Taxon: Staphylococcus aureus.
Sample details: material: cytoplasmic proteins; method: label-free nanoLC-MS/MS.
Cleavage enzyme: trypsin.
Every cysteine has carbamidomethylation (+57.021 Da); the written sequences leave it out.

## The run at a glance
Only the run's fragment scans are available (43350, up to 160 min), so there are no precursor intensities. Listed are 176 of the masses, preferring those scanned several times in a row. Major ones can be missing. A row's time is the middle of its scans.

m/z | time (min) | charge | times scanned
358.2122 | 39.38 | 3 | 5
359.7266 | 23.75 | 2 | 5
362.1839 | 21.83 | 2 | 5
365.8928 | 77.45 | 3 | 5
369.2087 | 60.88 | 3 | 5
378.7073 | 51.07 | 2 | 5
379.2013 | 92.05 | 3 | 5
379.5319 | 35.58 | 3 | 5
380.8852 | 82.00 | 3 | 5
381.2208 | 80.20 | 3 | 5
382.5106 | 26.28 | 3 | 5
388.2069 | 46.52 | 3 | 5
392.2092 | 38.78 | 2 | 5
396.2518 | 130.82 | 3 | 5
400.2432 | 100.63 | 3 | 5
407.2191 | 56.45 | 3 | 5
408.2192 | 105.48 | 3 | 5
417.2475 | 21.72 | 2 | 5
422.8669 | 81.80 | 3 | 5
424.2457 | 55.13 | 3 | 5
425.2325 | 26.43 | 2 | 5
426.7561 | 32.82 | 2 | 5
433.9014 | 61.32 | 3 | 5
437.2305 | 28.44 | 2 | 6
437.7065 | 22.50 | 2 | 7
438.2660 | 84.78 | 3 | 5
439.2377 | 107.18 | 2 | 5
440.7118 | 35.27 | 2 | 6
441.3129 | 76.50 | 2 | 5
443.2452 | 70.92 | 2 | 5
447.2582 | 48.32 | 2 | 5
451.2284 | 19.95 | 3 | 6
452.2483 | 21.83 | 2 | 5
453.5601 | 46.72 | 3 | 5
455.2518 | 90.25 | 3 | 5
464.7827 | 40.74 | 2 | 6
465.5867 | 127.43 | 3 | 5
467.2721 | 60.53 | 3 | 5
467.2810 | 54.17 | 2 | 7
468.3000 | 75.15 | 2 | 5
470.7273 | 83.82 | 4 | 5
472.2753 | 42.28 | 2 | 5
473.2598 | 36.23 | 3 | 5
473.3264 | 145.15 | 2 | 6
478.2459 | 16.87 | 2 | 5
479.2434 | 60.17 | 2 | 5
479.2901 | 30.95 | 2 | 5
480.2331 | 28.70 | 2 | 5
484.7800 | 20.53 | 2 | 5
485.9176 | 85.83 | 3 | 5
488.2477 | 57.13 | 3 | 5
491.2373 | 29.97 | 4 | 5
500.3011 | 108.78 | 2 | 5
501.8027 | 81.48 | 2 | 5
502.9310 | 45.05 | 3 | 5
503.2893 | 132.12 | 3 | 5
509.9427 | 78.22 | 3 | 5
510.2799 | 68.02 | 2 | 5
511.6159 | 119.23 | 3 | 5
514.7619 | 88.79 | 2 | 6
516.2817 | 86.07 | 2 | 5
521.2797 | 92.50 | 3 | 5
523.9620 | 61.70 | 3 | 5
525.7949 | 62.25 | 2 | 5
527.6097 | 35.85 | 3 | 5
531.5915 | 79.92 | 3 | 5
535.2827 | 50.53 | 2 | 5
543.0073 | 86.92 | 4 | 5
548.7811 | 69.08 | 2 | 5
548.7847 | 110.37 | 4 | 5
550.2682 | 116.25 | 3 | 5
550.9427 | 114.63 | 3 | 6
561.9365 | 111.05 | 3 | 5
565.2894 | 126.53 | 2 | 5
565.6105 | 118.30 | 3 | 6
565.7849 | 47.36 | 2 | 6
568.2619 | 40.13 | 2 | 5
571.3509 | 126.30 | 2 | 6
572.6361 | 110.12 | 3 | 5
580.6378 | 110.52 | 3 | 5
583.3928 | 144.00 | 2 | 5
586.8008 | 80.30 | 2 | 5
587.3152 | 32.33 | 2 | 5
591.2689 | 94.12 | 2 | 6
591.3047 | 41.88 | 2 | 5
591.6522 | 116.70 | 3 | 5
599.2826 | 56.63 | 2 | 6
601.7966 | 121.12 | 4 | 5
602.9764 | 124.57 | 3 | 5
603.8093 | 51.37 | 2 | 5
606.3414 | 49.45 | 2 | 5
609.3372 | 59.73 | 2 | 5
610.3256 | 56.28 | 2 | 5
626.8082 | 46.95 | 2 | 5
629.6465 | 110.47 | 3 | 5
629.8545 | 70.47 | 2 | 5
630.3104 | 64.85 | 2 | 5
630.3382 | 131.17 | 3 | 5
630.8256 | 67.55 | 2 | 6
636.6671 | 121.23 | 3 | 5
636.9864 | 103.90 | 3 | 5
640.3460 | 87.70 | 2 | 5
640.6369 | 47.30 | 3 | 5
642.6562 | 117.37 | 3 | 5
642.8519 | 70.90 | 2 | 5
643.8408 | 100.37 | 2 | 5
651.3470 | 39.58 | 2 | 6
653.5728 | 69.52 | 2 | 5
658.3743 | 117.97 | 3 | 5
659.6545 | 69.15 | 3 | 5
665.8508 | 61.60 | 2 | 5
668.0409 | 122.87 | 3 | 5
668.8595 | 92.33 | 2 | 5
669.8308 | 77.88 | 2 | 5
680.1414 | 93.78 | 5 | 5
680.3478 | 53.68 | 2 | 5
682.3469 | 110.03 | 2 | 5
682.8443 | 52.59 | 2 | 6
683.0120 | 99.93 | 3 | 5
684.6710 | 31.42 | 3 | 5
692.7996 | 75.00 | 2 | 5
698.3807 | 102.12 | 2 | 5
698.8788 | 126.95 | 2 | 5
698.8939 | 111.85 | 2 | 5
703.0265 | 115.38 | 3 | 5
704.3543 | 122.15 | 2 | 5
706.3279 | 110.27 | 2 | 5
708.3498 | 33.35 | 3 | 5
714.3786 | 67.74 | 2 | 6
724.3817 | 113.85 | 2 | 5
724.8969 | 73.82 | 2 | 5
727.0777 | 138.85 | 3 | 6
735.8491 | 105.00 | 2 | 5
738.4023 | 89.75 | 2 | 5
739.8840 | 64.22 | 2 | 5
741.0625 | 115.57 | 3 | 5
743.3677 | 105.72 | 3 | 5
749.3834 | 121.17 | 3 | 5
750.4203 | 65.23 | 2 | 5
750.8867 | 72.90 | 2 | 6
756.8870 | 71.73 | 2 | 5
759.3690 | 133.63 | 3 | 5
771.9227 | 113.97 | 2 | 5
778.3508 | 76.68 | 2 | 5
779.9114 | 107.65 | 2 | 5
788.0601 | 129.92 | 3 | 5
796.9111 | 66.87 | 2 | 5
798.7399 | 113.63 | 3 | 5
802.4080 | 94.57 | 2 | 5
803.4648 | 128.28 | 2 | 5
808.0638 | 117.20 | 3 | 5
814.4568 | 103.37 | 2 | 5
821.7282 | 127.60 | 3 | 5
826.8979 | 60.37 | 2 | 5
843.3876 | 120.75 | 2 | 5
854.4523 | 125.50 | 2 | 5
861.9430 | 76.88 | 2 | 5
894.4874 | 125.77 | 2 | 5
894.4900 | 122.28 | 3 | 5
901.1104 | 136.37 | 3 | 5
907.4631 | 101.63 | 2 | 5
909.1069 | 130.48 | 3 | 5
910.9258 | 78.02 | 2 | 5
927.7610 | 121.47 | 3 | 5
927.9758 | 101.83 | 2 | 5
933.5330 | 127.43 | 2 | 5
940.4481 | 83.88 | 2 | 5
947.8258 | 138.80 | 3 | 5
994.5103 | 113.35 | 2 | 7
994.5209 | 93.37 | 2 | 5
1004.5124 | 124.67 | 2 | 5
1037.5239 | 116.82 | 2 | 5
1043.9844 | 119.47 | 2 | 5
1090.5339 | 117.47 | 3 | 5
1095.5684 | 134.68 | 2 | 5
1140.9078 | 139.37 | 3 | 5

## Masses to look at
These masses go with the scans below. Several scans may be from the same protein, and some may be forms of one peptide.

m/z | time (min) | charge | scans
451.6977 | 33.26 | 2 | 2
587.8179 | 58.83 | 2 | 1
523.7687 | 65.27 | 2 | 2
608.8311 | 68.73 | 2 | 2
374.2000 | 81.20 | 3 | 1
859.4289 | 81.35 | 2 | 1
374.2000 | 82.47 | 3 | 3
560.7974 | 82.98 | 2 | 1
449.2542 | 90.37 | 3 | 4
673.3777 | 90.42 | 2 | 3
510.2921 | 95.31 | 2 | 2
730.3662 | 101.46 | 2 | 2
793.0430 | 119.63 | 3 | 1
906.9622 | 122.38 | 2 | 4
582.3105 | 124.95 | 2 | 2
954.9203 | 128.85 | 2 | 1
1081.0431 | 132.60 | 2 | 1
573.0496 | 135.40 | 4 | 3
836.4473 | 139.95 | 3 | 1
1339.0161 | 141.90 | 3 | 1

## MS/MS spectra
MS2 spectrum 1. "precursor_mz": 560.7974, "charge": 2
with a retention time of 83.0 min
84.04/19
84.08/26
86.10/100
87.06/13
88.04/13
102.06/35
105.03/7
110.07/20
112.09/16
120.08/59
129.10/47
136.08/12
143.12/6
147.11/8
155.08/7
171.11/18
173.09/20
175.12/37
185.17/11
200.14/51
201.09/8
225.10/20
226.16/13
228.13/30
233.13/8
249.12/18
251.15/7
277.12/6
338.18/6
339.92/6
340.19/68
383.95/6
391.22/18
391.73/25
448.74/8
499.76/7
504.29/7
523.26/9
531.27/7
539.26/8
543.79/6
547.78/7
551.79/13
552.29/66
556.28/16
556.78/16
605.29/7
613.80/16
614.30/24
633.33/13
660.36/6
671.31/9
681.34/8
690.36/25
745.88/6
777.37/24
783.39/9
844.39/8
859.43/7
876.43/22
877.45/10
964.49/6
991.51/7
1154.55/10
Interpreted peaks: imm. L/I = 86.10; a1 = 87.06; imm. D = 88.04; imm. R-NH3 = 112.09; imm. F = 120.08; y1 = 175.12; a2 = 200.14; b2 = 228.13; y5²⁺ = 340.19; y4 = 523.26; precursor-H2O²⁺ = 551.79; precursor-NH3²⁺ = 552.29; y6-NH3 = 777.37; b7 = 859.43; y7-NH3 = 876.43
Candidate: NLVDRFNSR
Reliability: very likely, 95%
From: Tryptophan--tRNA ligase (trpS, P67592)

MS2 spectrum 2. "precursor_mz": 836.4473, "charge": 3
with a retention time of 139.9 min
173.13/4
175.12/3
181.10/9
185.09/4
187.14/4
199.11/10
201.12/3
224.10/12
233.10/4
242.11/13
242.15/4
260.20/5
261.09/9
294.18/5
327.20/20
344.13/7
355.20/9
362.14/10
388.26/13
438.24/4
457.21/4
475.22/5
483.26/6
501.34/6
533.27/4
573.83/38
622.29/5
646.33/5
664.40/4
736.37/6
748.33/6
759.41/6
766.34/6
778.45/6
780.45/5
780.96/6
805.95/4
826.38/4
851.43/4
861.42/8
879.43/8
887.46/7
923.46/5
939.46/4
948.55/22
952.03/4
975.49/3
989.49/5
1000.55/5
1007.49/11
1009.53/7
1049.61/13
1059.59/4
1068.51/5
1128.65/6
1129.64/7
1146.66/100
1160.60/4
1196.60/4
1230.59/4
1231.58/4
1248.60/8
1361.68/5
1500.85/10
Interpreted peaks: internal-PT-H2O = 181.10; internal-PS = 185.09; internal-PT = 199.11; internal-PSG-H2O = 224.10; a2 = 233.10; internal-PSG = 242.11; internal-IQ = 242.15; y2 = 260.20; b2 = 261.09; b3-H2O = 344.13; internal-PSGI = 355.20; b3 = 362.14; y4 = 388.26; b4-H2O = 457.21; b4 = 475.22; internal-PTIGN = 483.26; y5 = 501.34; y11²⁺ = 573.83; b5 = 622.29; internal-PTIGNY = 646.33; y6 = 664.40; b7-H2O = 748.33; b7 = 766.34; y7 = 778.45; y16-H2O²⁺ = 805.95; a8 = 851.43; b8-H2O = 861.42; b8 = 879.43; y9 = 948.55; b9-H2O = 989.49; b9 = 1007.49; y10 = 1049.61; y11-H2O = 1128.65; y11-NH3 = 1129.64; y11 = 1146.66; b12-H2O = 1230.59; b12-NH3 = 1231.58; b12 = 1248.60; b13 = 1361.68; y15 = 1500.85
Candidate: METLFSGIQPSGIPTIGNYIGALK
Reliability: near certain, 99%
From: Tryptophan--tRNA ligase (trpS, P67592)

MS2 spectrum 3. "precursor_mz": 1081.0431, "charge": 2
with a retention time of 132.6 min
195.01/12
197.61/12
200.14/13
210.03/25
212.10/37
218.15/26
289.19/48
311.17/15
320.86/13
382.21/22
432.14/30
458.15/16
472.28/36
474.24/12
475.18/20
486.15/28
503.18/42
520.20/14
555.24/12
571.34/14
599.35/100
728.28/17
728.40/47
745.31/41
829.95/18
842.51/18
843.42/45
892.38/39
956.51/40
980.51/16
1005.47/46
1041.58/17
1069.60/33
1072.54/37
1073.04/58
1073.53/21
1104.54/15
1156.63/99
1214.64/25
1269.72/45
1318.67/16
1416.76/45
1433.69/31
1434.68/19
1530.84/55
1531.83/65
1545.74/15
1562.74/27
Interpreted peaks: y2-H2O = 200.14; internal-PN = 212.10; y2 = 218.15; y3 = 289.19; internal-PNV = 311.17; internal-PNVA = 382.21; b4 = 432.14; a5 = 475.18; b5-NH3 = 486.15; b5 = 503.18; y6 = 599.35; b7-NH3 = 728.28; y7 = 728.40; b7 = 745.31; y15²⁺ = 829.95; y8 = 843.42; b8 = 892.38; y9 = 956.51; b9 = 1005.47; y10 = 1069.60; precursor-NH3²⁺ = 1072.54; precursor-NH3²⁺ iso1 = 1073.04; y11 = 1156.63; y12 = 1269.72; b12 = 1318.67; b13 = 1433.69; y14 = 1530.84; y14 iso1 = 1531.83; b14 = 1562.74
Candidate: SDDNAKNFISLLDEPNVAAK
Reliability: near certain, 99%
From: Tryptophan--tRNA ligase (trpS, P67592)

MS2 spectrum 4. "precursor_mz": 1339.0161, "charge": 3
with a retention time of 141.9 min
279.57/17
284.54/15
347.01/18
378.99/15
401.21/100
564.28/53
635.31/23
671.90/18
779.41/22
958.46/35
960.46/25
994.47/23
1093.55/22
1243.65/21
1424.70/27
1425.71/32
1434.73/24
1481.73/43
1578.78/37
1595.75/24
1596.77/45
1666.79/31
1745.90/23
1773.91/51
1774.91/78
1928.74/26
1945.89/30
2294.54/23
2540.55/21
Interpreted peaks: none
Candidate: unidentified

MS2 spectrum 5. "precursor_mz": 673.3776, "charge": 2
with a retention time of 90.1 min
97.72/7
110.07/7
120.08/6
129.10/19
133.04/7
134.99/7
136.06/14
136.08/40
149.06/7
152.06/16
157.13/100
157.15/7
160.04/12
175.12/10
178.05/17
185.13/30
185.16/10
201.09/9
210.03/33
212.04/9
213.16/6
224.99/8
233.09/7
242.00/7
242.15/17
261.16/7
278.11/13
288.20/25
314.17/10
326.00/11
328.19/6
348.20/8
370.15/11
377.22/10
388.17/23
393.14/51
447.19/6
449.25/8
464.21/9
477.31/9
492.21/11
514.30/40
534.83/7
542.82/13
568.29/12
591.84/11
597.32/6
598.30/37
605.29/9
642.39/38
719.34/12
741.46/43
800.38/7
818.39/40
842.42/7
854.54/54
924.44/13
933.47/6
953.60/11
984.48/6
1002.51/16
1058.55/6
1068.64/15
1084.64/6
Interpreted peaks: imm. Y = 136.08; y1 = 175.12; b2 = 278.11; y2 = 288.20; internal-DVL = 328.19; b3 = 393.14; a4 = 464.21; y8²⁺ = 477.31; b4 = 492.21; y4 = 514.30; y9²⁺ = 534.83; y10²⁺ = 591.84; b5 = 605.29; y5 = 642.39; y6 = 741.46; y7 = 854.54; y8 = 953.60; b9 = 1058.55; y9 = 1068.64
Candidate: YNDVLVKPEIR
Reliability: near certain, 99%
From: Tryptophan--tRNA ligase (trpS, P67592)

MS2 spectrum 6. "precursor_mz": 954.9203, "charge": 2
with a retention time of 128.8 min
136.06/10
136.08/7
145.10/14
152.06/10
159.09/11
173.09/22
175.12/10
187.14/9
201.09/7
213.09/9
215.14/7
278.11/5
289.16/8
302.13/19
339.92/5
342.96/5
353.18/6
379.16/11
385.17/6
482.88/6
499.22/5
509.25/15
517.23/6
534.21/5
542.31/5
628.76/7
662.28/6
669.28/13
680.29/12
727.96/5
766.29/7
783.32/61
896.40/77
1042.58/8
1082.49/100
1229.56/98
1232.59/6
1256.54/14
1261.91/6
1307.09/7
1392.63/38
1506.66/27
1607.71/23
Interpreted peaks: imm. Y = 136.08; a2 = 145.10; imm. W = 159.09; b2 = 173.09; y1 = 175.12; internal-AE = 201.09; internal-NY = 278.11; y2 = 289.16; b3 = 302.13; internal-TNY = 379.16; b4-H2O = 385.17; b5-H2O = 499.22; y4 = 509.25; b5 = 517.23; b6-H2O = 662.28; y5 = 669.28; b6 = 680.29; y6-NH3 = 766.29; y6 = 783.32; y7 = 896.40; y8 = 1082.49; y9 = 1229.56; y10 = 1392.63; y11 = 1506.66; y12 = 1607.71
Candidate: TAETNYFWLNCGYNR
Reliability: near certain, 99%
From: EVE domain-containing protein (G0Y27_09905, A0A6G4Q490)

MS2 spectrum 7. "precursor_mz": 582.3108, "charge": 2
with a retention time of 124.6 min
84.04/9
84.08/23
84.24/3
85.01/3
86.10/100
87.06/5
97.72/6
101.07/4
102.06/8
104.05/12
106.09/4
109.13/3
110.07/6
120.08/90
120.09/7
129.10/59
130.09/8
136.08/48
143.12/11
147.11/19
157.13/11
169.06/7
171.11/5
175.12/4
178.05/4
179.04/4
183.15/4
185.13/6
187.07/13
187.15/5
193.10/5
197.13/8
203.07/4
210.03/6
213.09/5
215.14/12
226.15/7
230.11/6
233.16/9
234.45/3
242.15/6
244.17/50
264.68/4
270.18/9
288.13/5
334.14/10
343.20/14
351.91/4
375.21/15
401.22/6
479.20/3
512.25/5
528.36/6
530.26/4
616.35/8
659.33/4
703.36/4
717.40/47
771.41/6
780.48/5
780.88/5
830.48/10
Interpreted peaks: imm. E-H2O = 84.04; imm. K-NH3 = 84.08; imm. L/I = 86.10; imm. Q = 101.07; a1 = 102.06; imm. M = 104.05; imm. F = 120.08; y1-H2O = 129.10; y1-NH3 = 130.09; y1 = 147.11; b2-H2O = 169.06; b2 = 187.07; internal-IT-CO = 187.15; internal-IT-H2O = 197.13; internal-IT = 215.14; y2-H2O = 226.15; internal-TQ = 230.11; internal-QL = 242.15; y2 = 244.17; b3 = 334.14; internal-ITQ = 343.20; y3 = 375.21; b5-H2O = 530.26; y5 = 616.35; y6 = 717.40; b7-H2O = 771.41; y7 = 830.48
Candidate: EGFITQLMPK
Reliability: near certain, 99%
From: EVE domain-containing protein (G0Y27_09905, A0A6G4Q490)

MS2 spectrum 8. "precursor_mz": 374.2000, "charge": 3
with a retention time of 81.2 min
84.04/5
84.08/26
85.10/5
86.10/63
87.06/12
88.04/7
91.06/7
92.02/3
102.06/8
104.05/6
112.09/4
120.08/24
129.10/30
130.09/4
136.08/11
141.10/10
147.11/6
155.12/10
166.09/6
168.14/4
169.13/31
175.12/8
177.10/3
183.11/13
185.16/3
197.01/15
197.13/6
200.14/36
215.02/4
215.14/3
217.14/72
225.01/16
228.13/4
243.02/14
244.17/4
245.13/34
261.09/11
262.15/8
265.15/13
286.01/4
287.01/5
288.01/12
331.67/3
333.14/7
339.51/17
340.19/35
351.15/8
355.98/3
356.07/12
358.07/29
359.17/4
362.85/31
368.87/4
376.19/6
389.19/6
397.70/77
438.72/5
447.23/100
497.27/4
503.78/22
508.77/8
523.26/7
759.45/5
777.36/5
The same neutral mass as scan 1, in a different charge state, but 2 min earlier. Shared peaks include that scan's b2, y1, y4 and y5²⁺.
Interpreted peaks: imm. L/I = 86.10; a1 = 87.06; imm. D = 88.04; imm. R-NH3 = 112.09; imm. F = 120.08; y1 = 175.12; a2 = 200.14; b2 = 228.13; y2 = 262.15; y5-NH3²⁺ = 331.67; y5²⁺ = 340.19; y3-NH3 = 359.17; y3 = 376.19; y6-NH3²⁺ = 389.19; y6²⁺ = 397.70; y7-NH3²⁺ = 438.72; y7²⁺ = 447.23; y8²⁺ = 503.78; y4 = 523.26; y6-NH3 = 777.36
Candidate: NLVDRFNSR
Reliability: near certain, 99%
From: Tryptophan--tRNA ligase (trpS, P67592)

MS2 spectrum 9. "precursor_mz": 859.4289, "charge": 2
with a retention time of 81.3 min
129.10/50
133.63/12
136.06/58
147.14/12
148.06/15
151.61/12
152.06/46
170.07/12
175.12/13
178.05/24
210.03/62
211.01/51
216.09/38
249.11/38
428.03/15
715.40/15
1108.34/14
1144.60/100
Interpreted peaks: none
Candidate: no reliable match

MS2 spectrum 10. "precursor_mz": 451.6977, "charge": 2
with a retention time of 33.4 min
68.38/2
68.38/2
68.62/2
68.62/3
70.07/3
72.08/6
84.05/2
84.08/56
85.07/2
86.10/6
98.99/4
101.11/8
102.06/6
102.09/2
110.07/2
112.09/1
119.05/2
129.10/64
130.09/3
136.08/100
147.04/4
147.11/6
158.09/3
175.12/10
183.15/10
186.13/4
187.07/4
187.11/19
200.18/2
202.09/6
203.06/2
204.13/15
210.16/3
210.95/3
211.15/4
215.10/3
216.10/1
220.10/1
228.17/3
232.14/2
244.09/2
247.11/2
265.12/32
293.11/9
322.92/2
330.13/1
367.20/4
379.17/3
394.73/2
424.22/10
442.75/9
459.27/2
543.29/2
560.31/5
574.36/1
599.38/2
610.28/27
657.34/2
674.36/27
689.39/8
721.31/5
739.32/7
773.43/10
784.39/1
Interpreted peaks: imm. E-H2O = 84.05; imm. K-NH3 = 84.08; imm. K = 101.11; imm. E = 102.06; y1-H2O = 129.10; y1-NH3 = 130.09; imm. Y = 136.08; y1 = 147.11; y2-H2O = 186.13; internal-EG = 187.07; y2-NH3 = 187.11; y2 = 204.13; internal-GEG = 244.09; a2 = 265.12; b2 = 293.11; y3 = 367.20; y4 = 424.22; y6 = 610.28; y7-H2O = 721.31; y7 = 739.32
Candidate: YEGEGYGK
Reliability: near certain, 99%
From: Tryptophan--tRNA ligase (trpS, P67592)
Probably co-isolated: KVNTNLGR (2+, m/z 451.26): y1 = 175.12; b2 = 228.17; y2 = 232.14; y4 = 459.27; y5 = 560.31; y6 = 674.36; y7 = 773.43

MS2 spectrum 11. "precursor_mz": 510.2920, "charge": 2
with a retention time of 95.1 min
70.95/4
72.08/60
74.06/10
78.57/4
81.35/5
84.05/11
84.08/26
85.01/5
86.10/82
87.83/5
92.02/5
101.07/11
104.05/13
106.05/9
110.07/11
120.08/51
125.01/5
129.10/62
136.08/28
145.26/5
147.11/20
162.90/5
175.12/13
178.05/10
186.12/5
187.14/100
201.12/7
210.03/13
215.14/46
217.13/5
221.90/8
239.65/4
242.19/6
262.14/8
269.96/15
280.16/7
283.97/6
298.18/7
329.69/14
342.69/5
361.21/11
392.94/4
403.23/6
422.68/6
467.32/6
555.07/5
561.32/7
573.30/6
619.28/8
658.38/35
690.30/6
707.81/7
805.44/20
Interpreted peaks: imm. V = 72.08; a1 = 74.06; imm. K-NH3 = 84.08; imm. L/I = 86.10; imm. F = 120.08; y1-H2O = 129.10; y1 = 147.11; a2 = 187.14; internal-TV = 201.12; b2 = 215.14; y2 = 262.14; internal-PTV-H2O = 280.16; internal-PTV = 298.18; y6²⁺ = 329.69; y3 = 361.21; y7²⁺ = 403.23; y5 = 561.32; y6 = 658.38; y7 = 805.44
Candidate: TLFPTVVDK
Reliability: near certain, 99%
From: Cys-tRNA(Pro)/Cys-tRNA(Cys) deacylase (trnE, A0A0U1MHA1)

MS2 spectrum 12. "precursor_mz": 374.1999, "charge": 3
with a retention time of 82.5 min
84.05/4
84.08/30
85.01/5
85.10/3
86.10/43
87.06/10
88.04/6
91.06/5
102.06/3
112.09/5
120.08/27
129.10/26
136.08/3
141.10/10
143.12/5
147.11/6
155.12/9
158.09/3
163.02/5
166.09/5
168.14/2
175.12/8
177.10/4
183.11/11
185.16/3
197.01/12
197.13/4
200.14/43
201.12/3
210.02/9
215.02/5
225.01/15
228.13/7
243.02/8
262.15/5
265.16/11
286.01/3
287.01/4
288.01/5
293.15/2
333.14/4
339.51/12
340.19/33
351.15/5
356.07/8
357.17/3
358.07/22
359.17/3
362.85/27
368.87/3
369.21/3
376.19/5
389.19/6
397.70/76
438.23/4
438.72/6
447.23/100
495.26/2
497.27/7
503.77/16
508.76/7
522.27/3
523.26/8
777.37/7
Same precursor as scan 8. Recurring here: that scan's y1, y2, y3, y4, y5²⁺, y6²⁺, y7²⁺ and y8²⁺.
Interpreted peaks: imm. L/I = 86.10; a1 = 87.06; imm. D = 88.04; imm. R-NH3 = 112.09; imm. F = 120.08; y1-NH3 = 158.09; y1 = 175.12; a2 = 200.14; b2 = 228.13; y2 = 262.15; y5²⁺ = 340.19; y3-NH3 = 359.17; y3 = 376.19; y6-NH3²⁺ = 389.19; y6²⁺ = 397.70; y7-H2O²⁺ = 438.23; y7-NH3²⁺ = 438.72; y7²⁺ = 447.23; y8-NH3²⁺ = 495.26; y8²⁺ = 503.77; y4 = 523.26; y6-NH3 = 777.37
Candidate: NLVDRFNSR
Reliability: near certain, 99%
From: Tryptophan--tRNA ligase (trpS, P67592)

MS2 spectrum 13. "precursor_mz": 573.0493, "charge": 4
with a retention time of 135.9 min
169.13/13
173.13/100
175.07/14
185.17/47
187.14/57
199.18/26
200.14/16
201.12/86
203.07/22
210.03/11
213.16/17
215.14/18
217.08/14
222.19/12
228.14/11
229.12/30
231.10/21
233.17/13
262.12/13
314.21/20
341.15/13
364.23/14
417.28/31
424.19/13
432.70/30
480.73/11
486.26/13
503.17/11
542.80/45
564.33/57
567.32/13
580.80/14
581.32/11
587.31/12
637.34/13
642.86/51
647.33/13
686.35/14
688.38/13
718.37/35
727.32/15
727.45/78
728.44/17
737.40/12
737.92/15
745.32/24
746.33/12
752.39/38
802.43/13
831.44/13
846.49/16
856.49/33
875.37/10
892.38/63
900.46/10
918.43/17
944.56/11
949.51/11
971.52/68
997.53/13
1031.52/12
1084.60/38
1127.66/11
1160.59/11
Compared with scan 3, the neutral mass is about 128.10 Da heavier. Shared peaks include scan 3's b5, b7 and b8. Shifted by that mass: scan 3's y3 to 417.28 (y4 here), y6 to 727.45 (y7 here), y7 to 856.49 (y8 here), y8 to 971.52 (y9 here), y9 to 1084.60 (y10 here).
Interpreted peaks: a2 = 175.07; b2 = 203.07; internal-ISL = 314.21; internal-EPN = 341.15; y7²⁺ = 364.23; y4 = 417.28; y9²⁺ = 486.26; b5 = 503.17; y10²⁺ = 542.80; y12²⁺ = 642.86; y7 = 727.45; b7 = 745.32; y8 = 856.49; b8 = 892.38; y9 = 971.52; y10 = 1084.60
Candidate: SDDNAKNFISLLDEPNVAAKK
Reliability: near certain, 99%
From: Tryptophan--tRNA ligase (trpS, P67592)

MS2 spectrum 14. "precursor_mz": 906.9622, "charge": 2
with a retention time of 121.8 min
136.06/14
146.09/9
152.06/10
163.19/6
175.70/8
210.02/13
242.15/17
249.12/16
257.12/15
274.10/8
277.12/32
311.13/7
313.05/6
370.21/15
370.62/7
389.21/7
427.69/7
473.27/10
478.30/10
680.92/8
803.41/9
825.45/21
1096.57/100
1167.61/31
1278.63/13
Interpreted peaks: internal-IQ = 242.15; a2 = 249.12; internal-QQ = 257.12; b2 = 277.12; internal-IQQ = 370.21; y4 = 478.30; y7 = 825.45; y10 = 1096.57; y11 = 1167.61; y12-NH3 = 1278.63
Candidate: EFIQQAPSSPSYALFK
Reliability: toss-up, 45%
Other candidates: EFIQQAPSSPSYAIFK (toss-up, 45%)
The sequence fits with Ile and with Leu.
From: Bacilliredoxin SAV1428 (SAV1428, Q99U60)

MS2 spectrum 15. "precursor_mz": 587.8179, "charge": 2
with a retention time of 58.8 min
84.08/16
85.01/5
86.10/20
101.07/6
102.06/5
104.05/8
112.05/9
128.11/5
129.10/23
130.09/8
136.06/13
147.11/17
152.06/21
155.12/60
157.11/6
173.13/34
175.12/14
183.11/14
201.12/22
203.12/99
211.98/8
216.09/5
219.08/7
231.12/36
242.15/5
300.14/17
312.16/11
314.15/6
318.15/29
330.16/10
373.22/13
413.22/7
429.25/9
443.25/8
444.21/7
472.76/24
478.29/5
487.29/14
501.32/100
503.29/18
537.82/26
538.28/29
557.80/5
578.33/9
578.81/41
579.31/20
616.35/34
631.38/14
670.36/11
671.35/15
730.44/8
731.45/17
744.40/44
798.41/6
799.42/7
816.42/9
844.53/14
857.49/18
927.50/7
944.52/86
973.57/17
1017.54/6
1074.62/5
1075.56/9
Interpreted peaks: imm. K-NH3 = 84.08; imm. L/I = 86.10; imm. Q = 101.07; imm. M = 104.05; y1-H2O = 129.10; y1-NH3 = 130.09; y1 = 147.11; internal-SL-CO = 173.13; internal-SL-H2O = 183.11; internal-SL = 201.12; a2 = 203.12; internal-MS = 219.08; b2 = 231.12; internal-LQ = 242.15; b3-H2O = 300.14; b3 = 318.15; b4-H2O = 413.22; y7²⁺ = 429.25; internal-SLQD = 444.21; y8²⁺ = 472.76; y4 = 501.32; y9²⁺ = 538.28; precursor-H2O²⁺ = 578.81; precursor-NH3²⁺ = 579.31; y5 = 616.35; y6 = 744.40; y7 = 857.49; y8-NH3 = 927.50; y8 = 944.52; y9 = 1075.56
Candidate: VMSLQDPTRK
Reliability: near certain, 99%
From: Tryptophan--tRNA ligase (trpS, P67592)

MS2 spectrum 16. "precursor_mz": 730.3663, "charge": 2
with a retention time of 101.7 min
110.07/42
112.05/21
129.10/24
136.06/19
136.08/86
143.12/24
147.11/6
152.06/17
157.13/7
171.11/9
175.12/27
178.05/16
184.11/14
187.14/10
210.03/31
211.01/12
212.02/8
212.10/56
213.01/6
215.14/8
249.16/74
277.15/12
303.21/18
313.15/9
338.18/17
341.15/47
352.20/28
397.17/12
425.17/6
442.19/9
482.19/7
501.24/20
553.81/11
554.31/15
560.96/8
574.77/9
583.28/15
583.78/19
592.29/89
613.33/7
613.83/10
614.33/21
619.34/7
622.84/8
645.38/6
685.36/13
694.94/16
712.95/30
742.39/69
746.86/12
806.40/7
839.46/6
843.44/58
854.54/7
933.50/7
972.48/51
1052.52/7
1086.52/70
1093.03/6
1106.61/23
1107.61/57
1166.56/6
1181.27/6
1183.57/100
Interpreted peaks: imm. Y = 136.08; y1 = 175.12; internal-PN-CO = 184.11; internal-PN = 212.10; a2 = 249.16; b2 = 277.15; y2 = 338.18; internal-PNE = 341.15; internal-PNET = 442.19; y3 = 501.24; y10-H2O²⁺ = 583.28; y10-NH3²⁺ = 583.78; y10²⁺ = 592.29; y4 = 614.33; y5 = 685.36; y6 = 742.39; y7 = 843.44; y8 = 972.48; y9 = 1086.52; y10 = 1183.57
Candidate: YLPNETGALYYR
Reliability: near certain, 99%
From: EVE domain-containing protein (G0Y27_09905, A0A6G4Q490)

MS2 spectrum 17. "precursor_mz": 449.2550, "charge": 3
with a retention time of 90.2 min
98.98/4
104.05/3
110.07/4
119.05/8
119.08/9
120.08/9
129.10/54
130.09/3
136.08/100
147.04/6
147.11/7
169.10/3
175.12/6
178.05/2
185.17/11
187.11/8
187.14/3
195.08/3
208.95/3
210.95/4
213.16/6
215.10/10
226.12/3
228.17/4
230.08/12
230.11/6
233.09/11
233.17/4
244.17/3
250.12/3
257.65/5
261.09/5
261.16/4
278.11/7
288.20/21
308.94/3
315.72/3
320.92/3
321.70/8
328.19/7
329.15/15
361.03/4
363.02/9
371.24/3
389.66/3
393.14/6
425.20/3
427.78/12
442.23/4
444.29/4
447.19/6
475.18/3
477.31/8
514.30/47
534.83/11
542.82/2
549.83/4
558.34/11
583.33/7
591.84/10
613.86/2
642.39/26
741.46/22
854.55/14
The same neutral mass as scan 5, in a different charge state and at about the same time. Recurring here: scan 5's y2, y4, y5, y6, y7, y8²⁺, y9²⁺ and y10²⁺.
Interpreted peaks: imm. Y = 136.08; y1 = 175.12; internal-VL-CO = 185.17; internal-DV-CO = 187.11; internal-VL = 213.16; internal-DV = 215.10; internal-VK = 228.17; internal-ND = 230.08; a2 = 250.12; y4²⁺ = 257.65; b2-NH3 = 261.09; b2 = 278.11; y2 = 288.20; y5²⁺ = 321.70; internal-DVL = 328.19; internal-NDV = 329.15; y6²⁺ = 371.24; b3 = 393.14; y7²⁺ = 427.78; internal-NDVL = 442.23; b4-NH3 = 475.18; y8²⁺ = 477.31; y4 = 514.30; y9²⁺ = 534.83; y10-NH3²⁺ = 583.33; y10²⁺ = 591.84; y5 = 642.39; y6 = 741.46; y7 = 854.55
Candidate: YNDVLVKPEIR
Reliability: near certain, 99%
From: Tryptophan--tRNA ligase (trpS, P67592)

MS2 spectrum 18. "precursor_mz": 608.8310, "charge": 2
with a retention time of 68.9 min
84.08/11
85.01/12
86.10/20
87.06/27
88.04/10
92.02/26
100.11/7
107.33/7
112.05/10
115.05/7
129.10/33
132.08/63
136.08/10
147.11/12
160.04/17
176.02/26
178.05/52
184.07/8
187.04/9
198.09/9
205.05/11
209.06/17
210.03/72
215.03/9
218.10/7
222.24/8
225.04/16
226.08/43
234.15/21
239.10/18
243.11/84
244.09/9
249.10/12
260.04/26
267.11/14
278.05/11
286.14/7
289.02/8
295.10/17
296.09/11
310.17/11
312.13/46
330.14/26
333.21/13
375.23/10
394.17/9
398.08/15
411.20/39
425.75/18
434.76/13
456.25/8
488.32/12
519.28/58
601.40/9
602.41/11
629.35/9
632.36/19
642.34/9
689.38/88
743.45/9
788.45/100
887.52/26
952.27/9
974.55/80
Interpreted peaks: imm. K-NH3 = 84.08; imm. L/I = 86.10; a1 = 87.06; y1-H2O = 129.10; y1 = 147.11; b2-NH3 = 226.08; y2 = 234.15; b2 = 243.11; internal-GEV = 286.14; b3-H2O = 312.13; b3 = 330.14; y3 = 333.21; b4-H2O = 411.20; y5 = 519.28; y6 = 632.36; y7 = 689.38; y8 = 788.45; y9 = 887.52; y10 = 974.55
Candidate: NQSVVGIGEVSK
Reliability: near certain, 99%
From: EVE domain-containing protein (G0Y27_09905, A0A6G4Q490)

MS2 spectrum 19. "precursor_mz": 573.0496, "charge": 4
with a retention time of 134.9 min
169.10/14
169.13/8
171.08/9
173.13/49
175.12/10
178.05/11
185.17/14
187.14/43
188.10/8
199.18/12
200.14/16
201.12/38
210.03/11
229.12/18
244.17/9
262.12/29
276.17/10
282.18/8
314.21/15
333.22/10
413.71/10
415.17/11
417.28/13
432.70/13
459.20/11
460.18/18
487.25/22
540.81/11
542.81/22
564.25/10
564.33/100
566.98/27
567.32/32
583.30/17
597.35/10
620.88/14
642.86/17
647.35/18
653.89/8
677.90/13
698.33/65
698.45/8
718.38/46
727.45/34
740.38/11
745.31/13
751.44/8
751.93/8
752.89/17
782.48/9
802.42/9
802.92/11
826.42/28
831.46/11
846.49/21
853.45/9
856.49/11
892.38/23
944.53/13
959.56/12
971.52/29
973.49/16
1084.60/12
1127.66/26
The same precursor as scan 13. The peaks in common include that scan's b8, y4, y7, y8, y9, y10, y10²⁺ and y12²⁺.
Interpreted peaks: y4 = 417.28; y10²⁺ = 542.81; y12²⁺ = 642.86; y7 = 727.45; b7 = 745.31; y8 = 856.49; b8 = 892.38; y9 = 971.52; y10 = 1084.60
Candidate: SDDNAKNFISLLDEPNVAAKK
Reliability: very likely, 90%
From: Tryptophan--tRNA ligase (trpS, P67592)

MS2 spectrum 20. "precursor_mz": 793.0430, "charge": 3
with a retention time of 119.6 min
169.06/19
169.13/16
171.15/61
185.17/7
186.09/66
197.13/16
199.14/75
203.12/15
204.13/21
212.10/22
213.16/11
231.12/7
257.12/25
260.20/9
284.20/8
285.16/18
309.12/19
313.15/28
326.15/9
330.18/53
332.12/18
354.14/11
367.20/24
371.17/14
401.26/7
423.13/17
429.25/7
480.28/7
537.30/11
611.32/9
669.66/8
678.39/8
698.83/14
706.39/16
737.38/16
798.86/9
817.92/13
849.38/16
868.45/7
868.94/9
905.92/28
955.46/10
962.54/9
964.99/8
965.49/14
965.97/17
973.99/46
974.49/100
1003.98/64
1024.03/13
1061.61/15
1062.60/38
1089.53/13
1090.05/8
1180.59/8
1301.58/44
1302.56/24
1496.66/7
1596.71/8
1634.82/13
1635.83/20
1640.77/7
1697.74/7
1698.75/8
Interpreted peaks: b2-NH3 = 169.06; b2 = 186.09; y2 = 204.13; b3 = 257.12; b4-NH3 = 354.14; y3 = 367.20; b4 = 371.17; y4 = 480.28; y5 = 611.32; y14²⁺ = 798.86; y15²⁺ = 849.38; y16²⁺ = 905.92; y17²⁺ = 955.46; y18²⁺ = 1003.98; y11 = 1301.58; y14 = 1596.71; y15 = 1697.74; y15 iso1 = 1698.75
Candidate: ANANPVITTGHPDFSEDMLYGK
Reliability: near certain, 99%
From: EVE domain-containing protein (G0Y27_09905, A0A6G4Q490)
Probably co-isolated: VVMVPNTPTEKDDVIAENYLK (3+, m/z 792.41): b2 = 199.14; y2 = 260.20; b3 = 330.18; b4 = 429.25; y4 = 537.30; y6 = 737.38; y14 = 1634.82

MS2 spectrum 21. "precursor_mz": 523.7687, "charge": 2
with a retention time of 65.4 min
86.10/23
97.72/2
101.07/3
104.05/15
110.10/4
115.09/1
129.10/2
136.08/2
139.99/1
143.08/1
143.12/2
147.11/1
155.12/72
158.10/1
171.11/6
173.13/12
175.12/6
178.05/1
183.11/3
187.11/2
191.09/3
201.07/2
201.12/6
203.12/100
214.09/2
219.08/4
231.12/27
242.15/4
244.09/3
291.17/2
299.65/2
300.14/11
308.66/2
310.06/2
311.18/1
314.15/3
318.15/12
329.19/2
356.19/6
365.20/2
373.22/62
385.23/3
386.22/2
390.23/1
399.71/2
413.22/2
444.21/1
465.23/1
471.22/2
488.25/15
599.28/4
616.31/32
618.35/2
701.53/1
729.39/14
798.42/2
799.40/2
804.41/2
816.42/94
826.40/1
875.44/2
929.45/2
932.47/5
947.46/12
Against scan 15, this peptide measures about 128.10 Da lighter. Recurring here: scan 15's b2 and b3. Moved by the same mass, divided by the ion's charge: scan 15's y4 to 373.22 (y3 here), y5 to 488.25 (y4 here), y6 to 616.31 (y5 here), y7 to 729.39 (y6 here), y7²⁺ to 365.20 (y6²⁺ here).
Interpreted peaks: imm. L/I = 86.10; imm. Q = 101.07; imm. M = 104.05; internal-SL-CO = 173.13; y1 = 175.12; internal-SL-H2O = 183.11; internal-MS-CO = 191.09; internal-MS-H2O = 201.07; internal-SL = 201.12; a2 = 203.12; internal-MS = 219.08; b2 = 231.12; internal-LQ = 242.15; internal-QD = 244.09; y5-H2O²⁺ = 299.65; b3-H2O = 300.14; y5²⁺ = 308.66; b3 = 318.15; y3-NH3 = 356.19; y6²⁺ = 365.20; y3 = 373.22; y7-H2O²⁺ = 399.71; b4-H2O = 413.22; internal-SLQD = 444.21; y8-H2O²⁺ = 465.23; y4-NH3 = 471.22; y4 = 488.25; y5-NH3 = 599.28; y5 = 616.31; y6 = 729.39; y7-H2O = 798.42; y7-NH3 = 799.40; y7 = 816.42; y8-H2O = 929.45; y8 = 947.46
Candidate: VMSLQDPTR
Reliability: near certain, 99%
From: Tryptophan--tRNA ligase (trpS, P67592)

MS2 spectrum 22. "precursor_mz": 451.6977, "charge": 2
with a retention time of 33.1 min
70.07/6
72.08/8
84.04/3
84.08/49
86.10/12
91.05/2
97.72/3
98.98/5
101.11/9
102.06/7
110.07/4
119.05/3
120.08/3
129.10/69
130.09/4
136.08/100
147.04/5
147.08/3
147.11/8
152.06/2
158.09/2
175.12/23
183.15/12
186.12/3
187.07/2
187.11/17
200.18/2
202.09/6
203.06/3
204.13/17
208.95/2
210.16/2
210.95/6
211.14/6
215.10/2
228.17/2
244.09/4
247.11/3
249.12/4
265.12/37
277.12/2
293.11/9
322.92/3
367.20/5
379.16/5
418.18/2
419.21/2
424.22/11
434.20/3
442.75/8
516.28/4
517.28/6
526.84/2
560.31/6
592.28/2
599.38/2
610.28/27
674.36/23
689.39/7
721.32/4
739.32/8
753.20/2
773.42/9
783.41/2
Same precursor as scan 10 and at about the same time. The peaks in common include that scan's b2, y1, y2, y3, y4, y6 and y7.
Interpreted peaks: imm. E-H2O = 84.04; imm. K-NH3 = 84.08; imm. K = 101.11; imm. E = 102.06; y1-H2O = 129.10; y1-NH3 = 130.09; imm. Y = 136.08; y1 = 147.11; y2-H2O = 186.12; internal-EG = 187.07; y2-NH3 = 187.11; y2 = 204.13; internal-GEG = 244.09; a2 = 265.12; b2 = 293.11; y3 = 367.20; y4 = 424.22; y6-H2O = 592.28; y6 = 610.28; y7-H2O = 721.32; y7 = 739.32
Candidate: YEGEGYGK
Reliability: near certain, 99%
From: Tryptophan--tRNA ligase (trpS, P67592)

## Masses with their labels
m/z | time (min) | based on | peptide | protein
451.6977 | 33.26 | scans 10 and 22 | YEGEGYGK | trpS
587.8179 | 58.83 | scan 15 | VMSLQDPTRK | trpS
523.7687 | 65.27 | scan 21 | VMSLQDPTR | trpS
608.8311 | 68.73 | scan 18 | NQSVVGIGEVSK | EVE domain-containing protein (A0A6G4Q490)
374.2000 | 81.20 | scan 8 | NLVDRFNSR | trpS
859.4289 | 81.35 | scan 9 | unknown | -
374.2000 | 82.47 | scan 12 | NLVDRFNSR | trpS
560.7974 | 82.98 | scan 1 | NLVDRFNSR | trpS
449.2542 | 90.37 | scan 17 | YNDVLVKPEIR | trpS
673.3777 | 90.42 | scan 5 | YNDVLVKPEIR | trpS
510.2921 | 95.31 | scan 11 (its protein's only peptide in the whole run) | TLFPTVVDK | trnE (rests on one peptide)
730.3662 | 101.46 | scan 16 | YLPNETGALYYR | EVE domain-containing protein (A0A6G4Q490)
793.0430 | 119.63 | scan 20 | ANANPVITTGHPDFSEDMLYGK | EVE domain-containing protein (A0A6G4Q490)
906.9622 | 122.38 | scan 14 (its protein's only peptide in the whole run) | EFIQQAPSSPSYALFK (I or L uncertain) | SAV1428 (rests on one peptide)
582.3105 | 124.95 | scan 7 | EGFITQLMPK | EVE domain-containing protein (A0A6G4Q490)
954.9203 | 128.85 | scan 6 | TAETNYFWLNCGYNR | EVE domain-containing protein (A0A6G4Q490)
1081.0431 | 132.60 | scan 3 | SDDNAKNFISLLDEPNVAAK | trpS
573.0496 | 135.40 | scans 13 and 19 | SDDNAKNFISLLDEPNVAAKK | trpS
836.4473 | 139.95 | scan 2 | METLFSGIQPSGIPTIGNYIGALK | trpS
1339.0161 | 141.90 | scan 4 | unknown | -

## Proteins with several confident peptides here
- Scans 1, 2, 3, 5, 8, 10, 12, 13, 15, 17, 19, 21 and 22: 8 peptides of Tryptophan--tRNA ligase (trpS, P67592). These scans cover residues 1-24, 157-176, 184-193, 197-217 and 261-268 of its 329 residues.
- Scans 6, 7, 16, 18 and 20: 5 peptides of EVE domain-containing protein (G0Y27_09905, A0A6G4Q490). These scans cover residues 2-16, 192-203 and 322-365 of its 457 residues.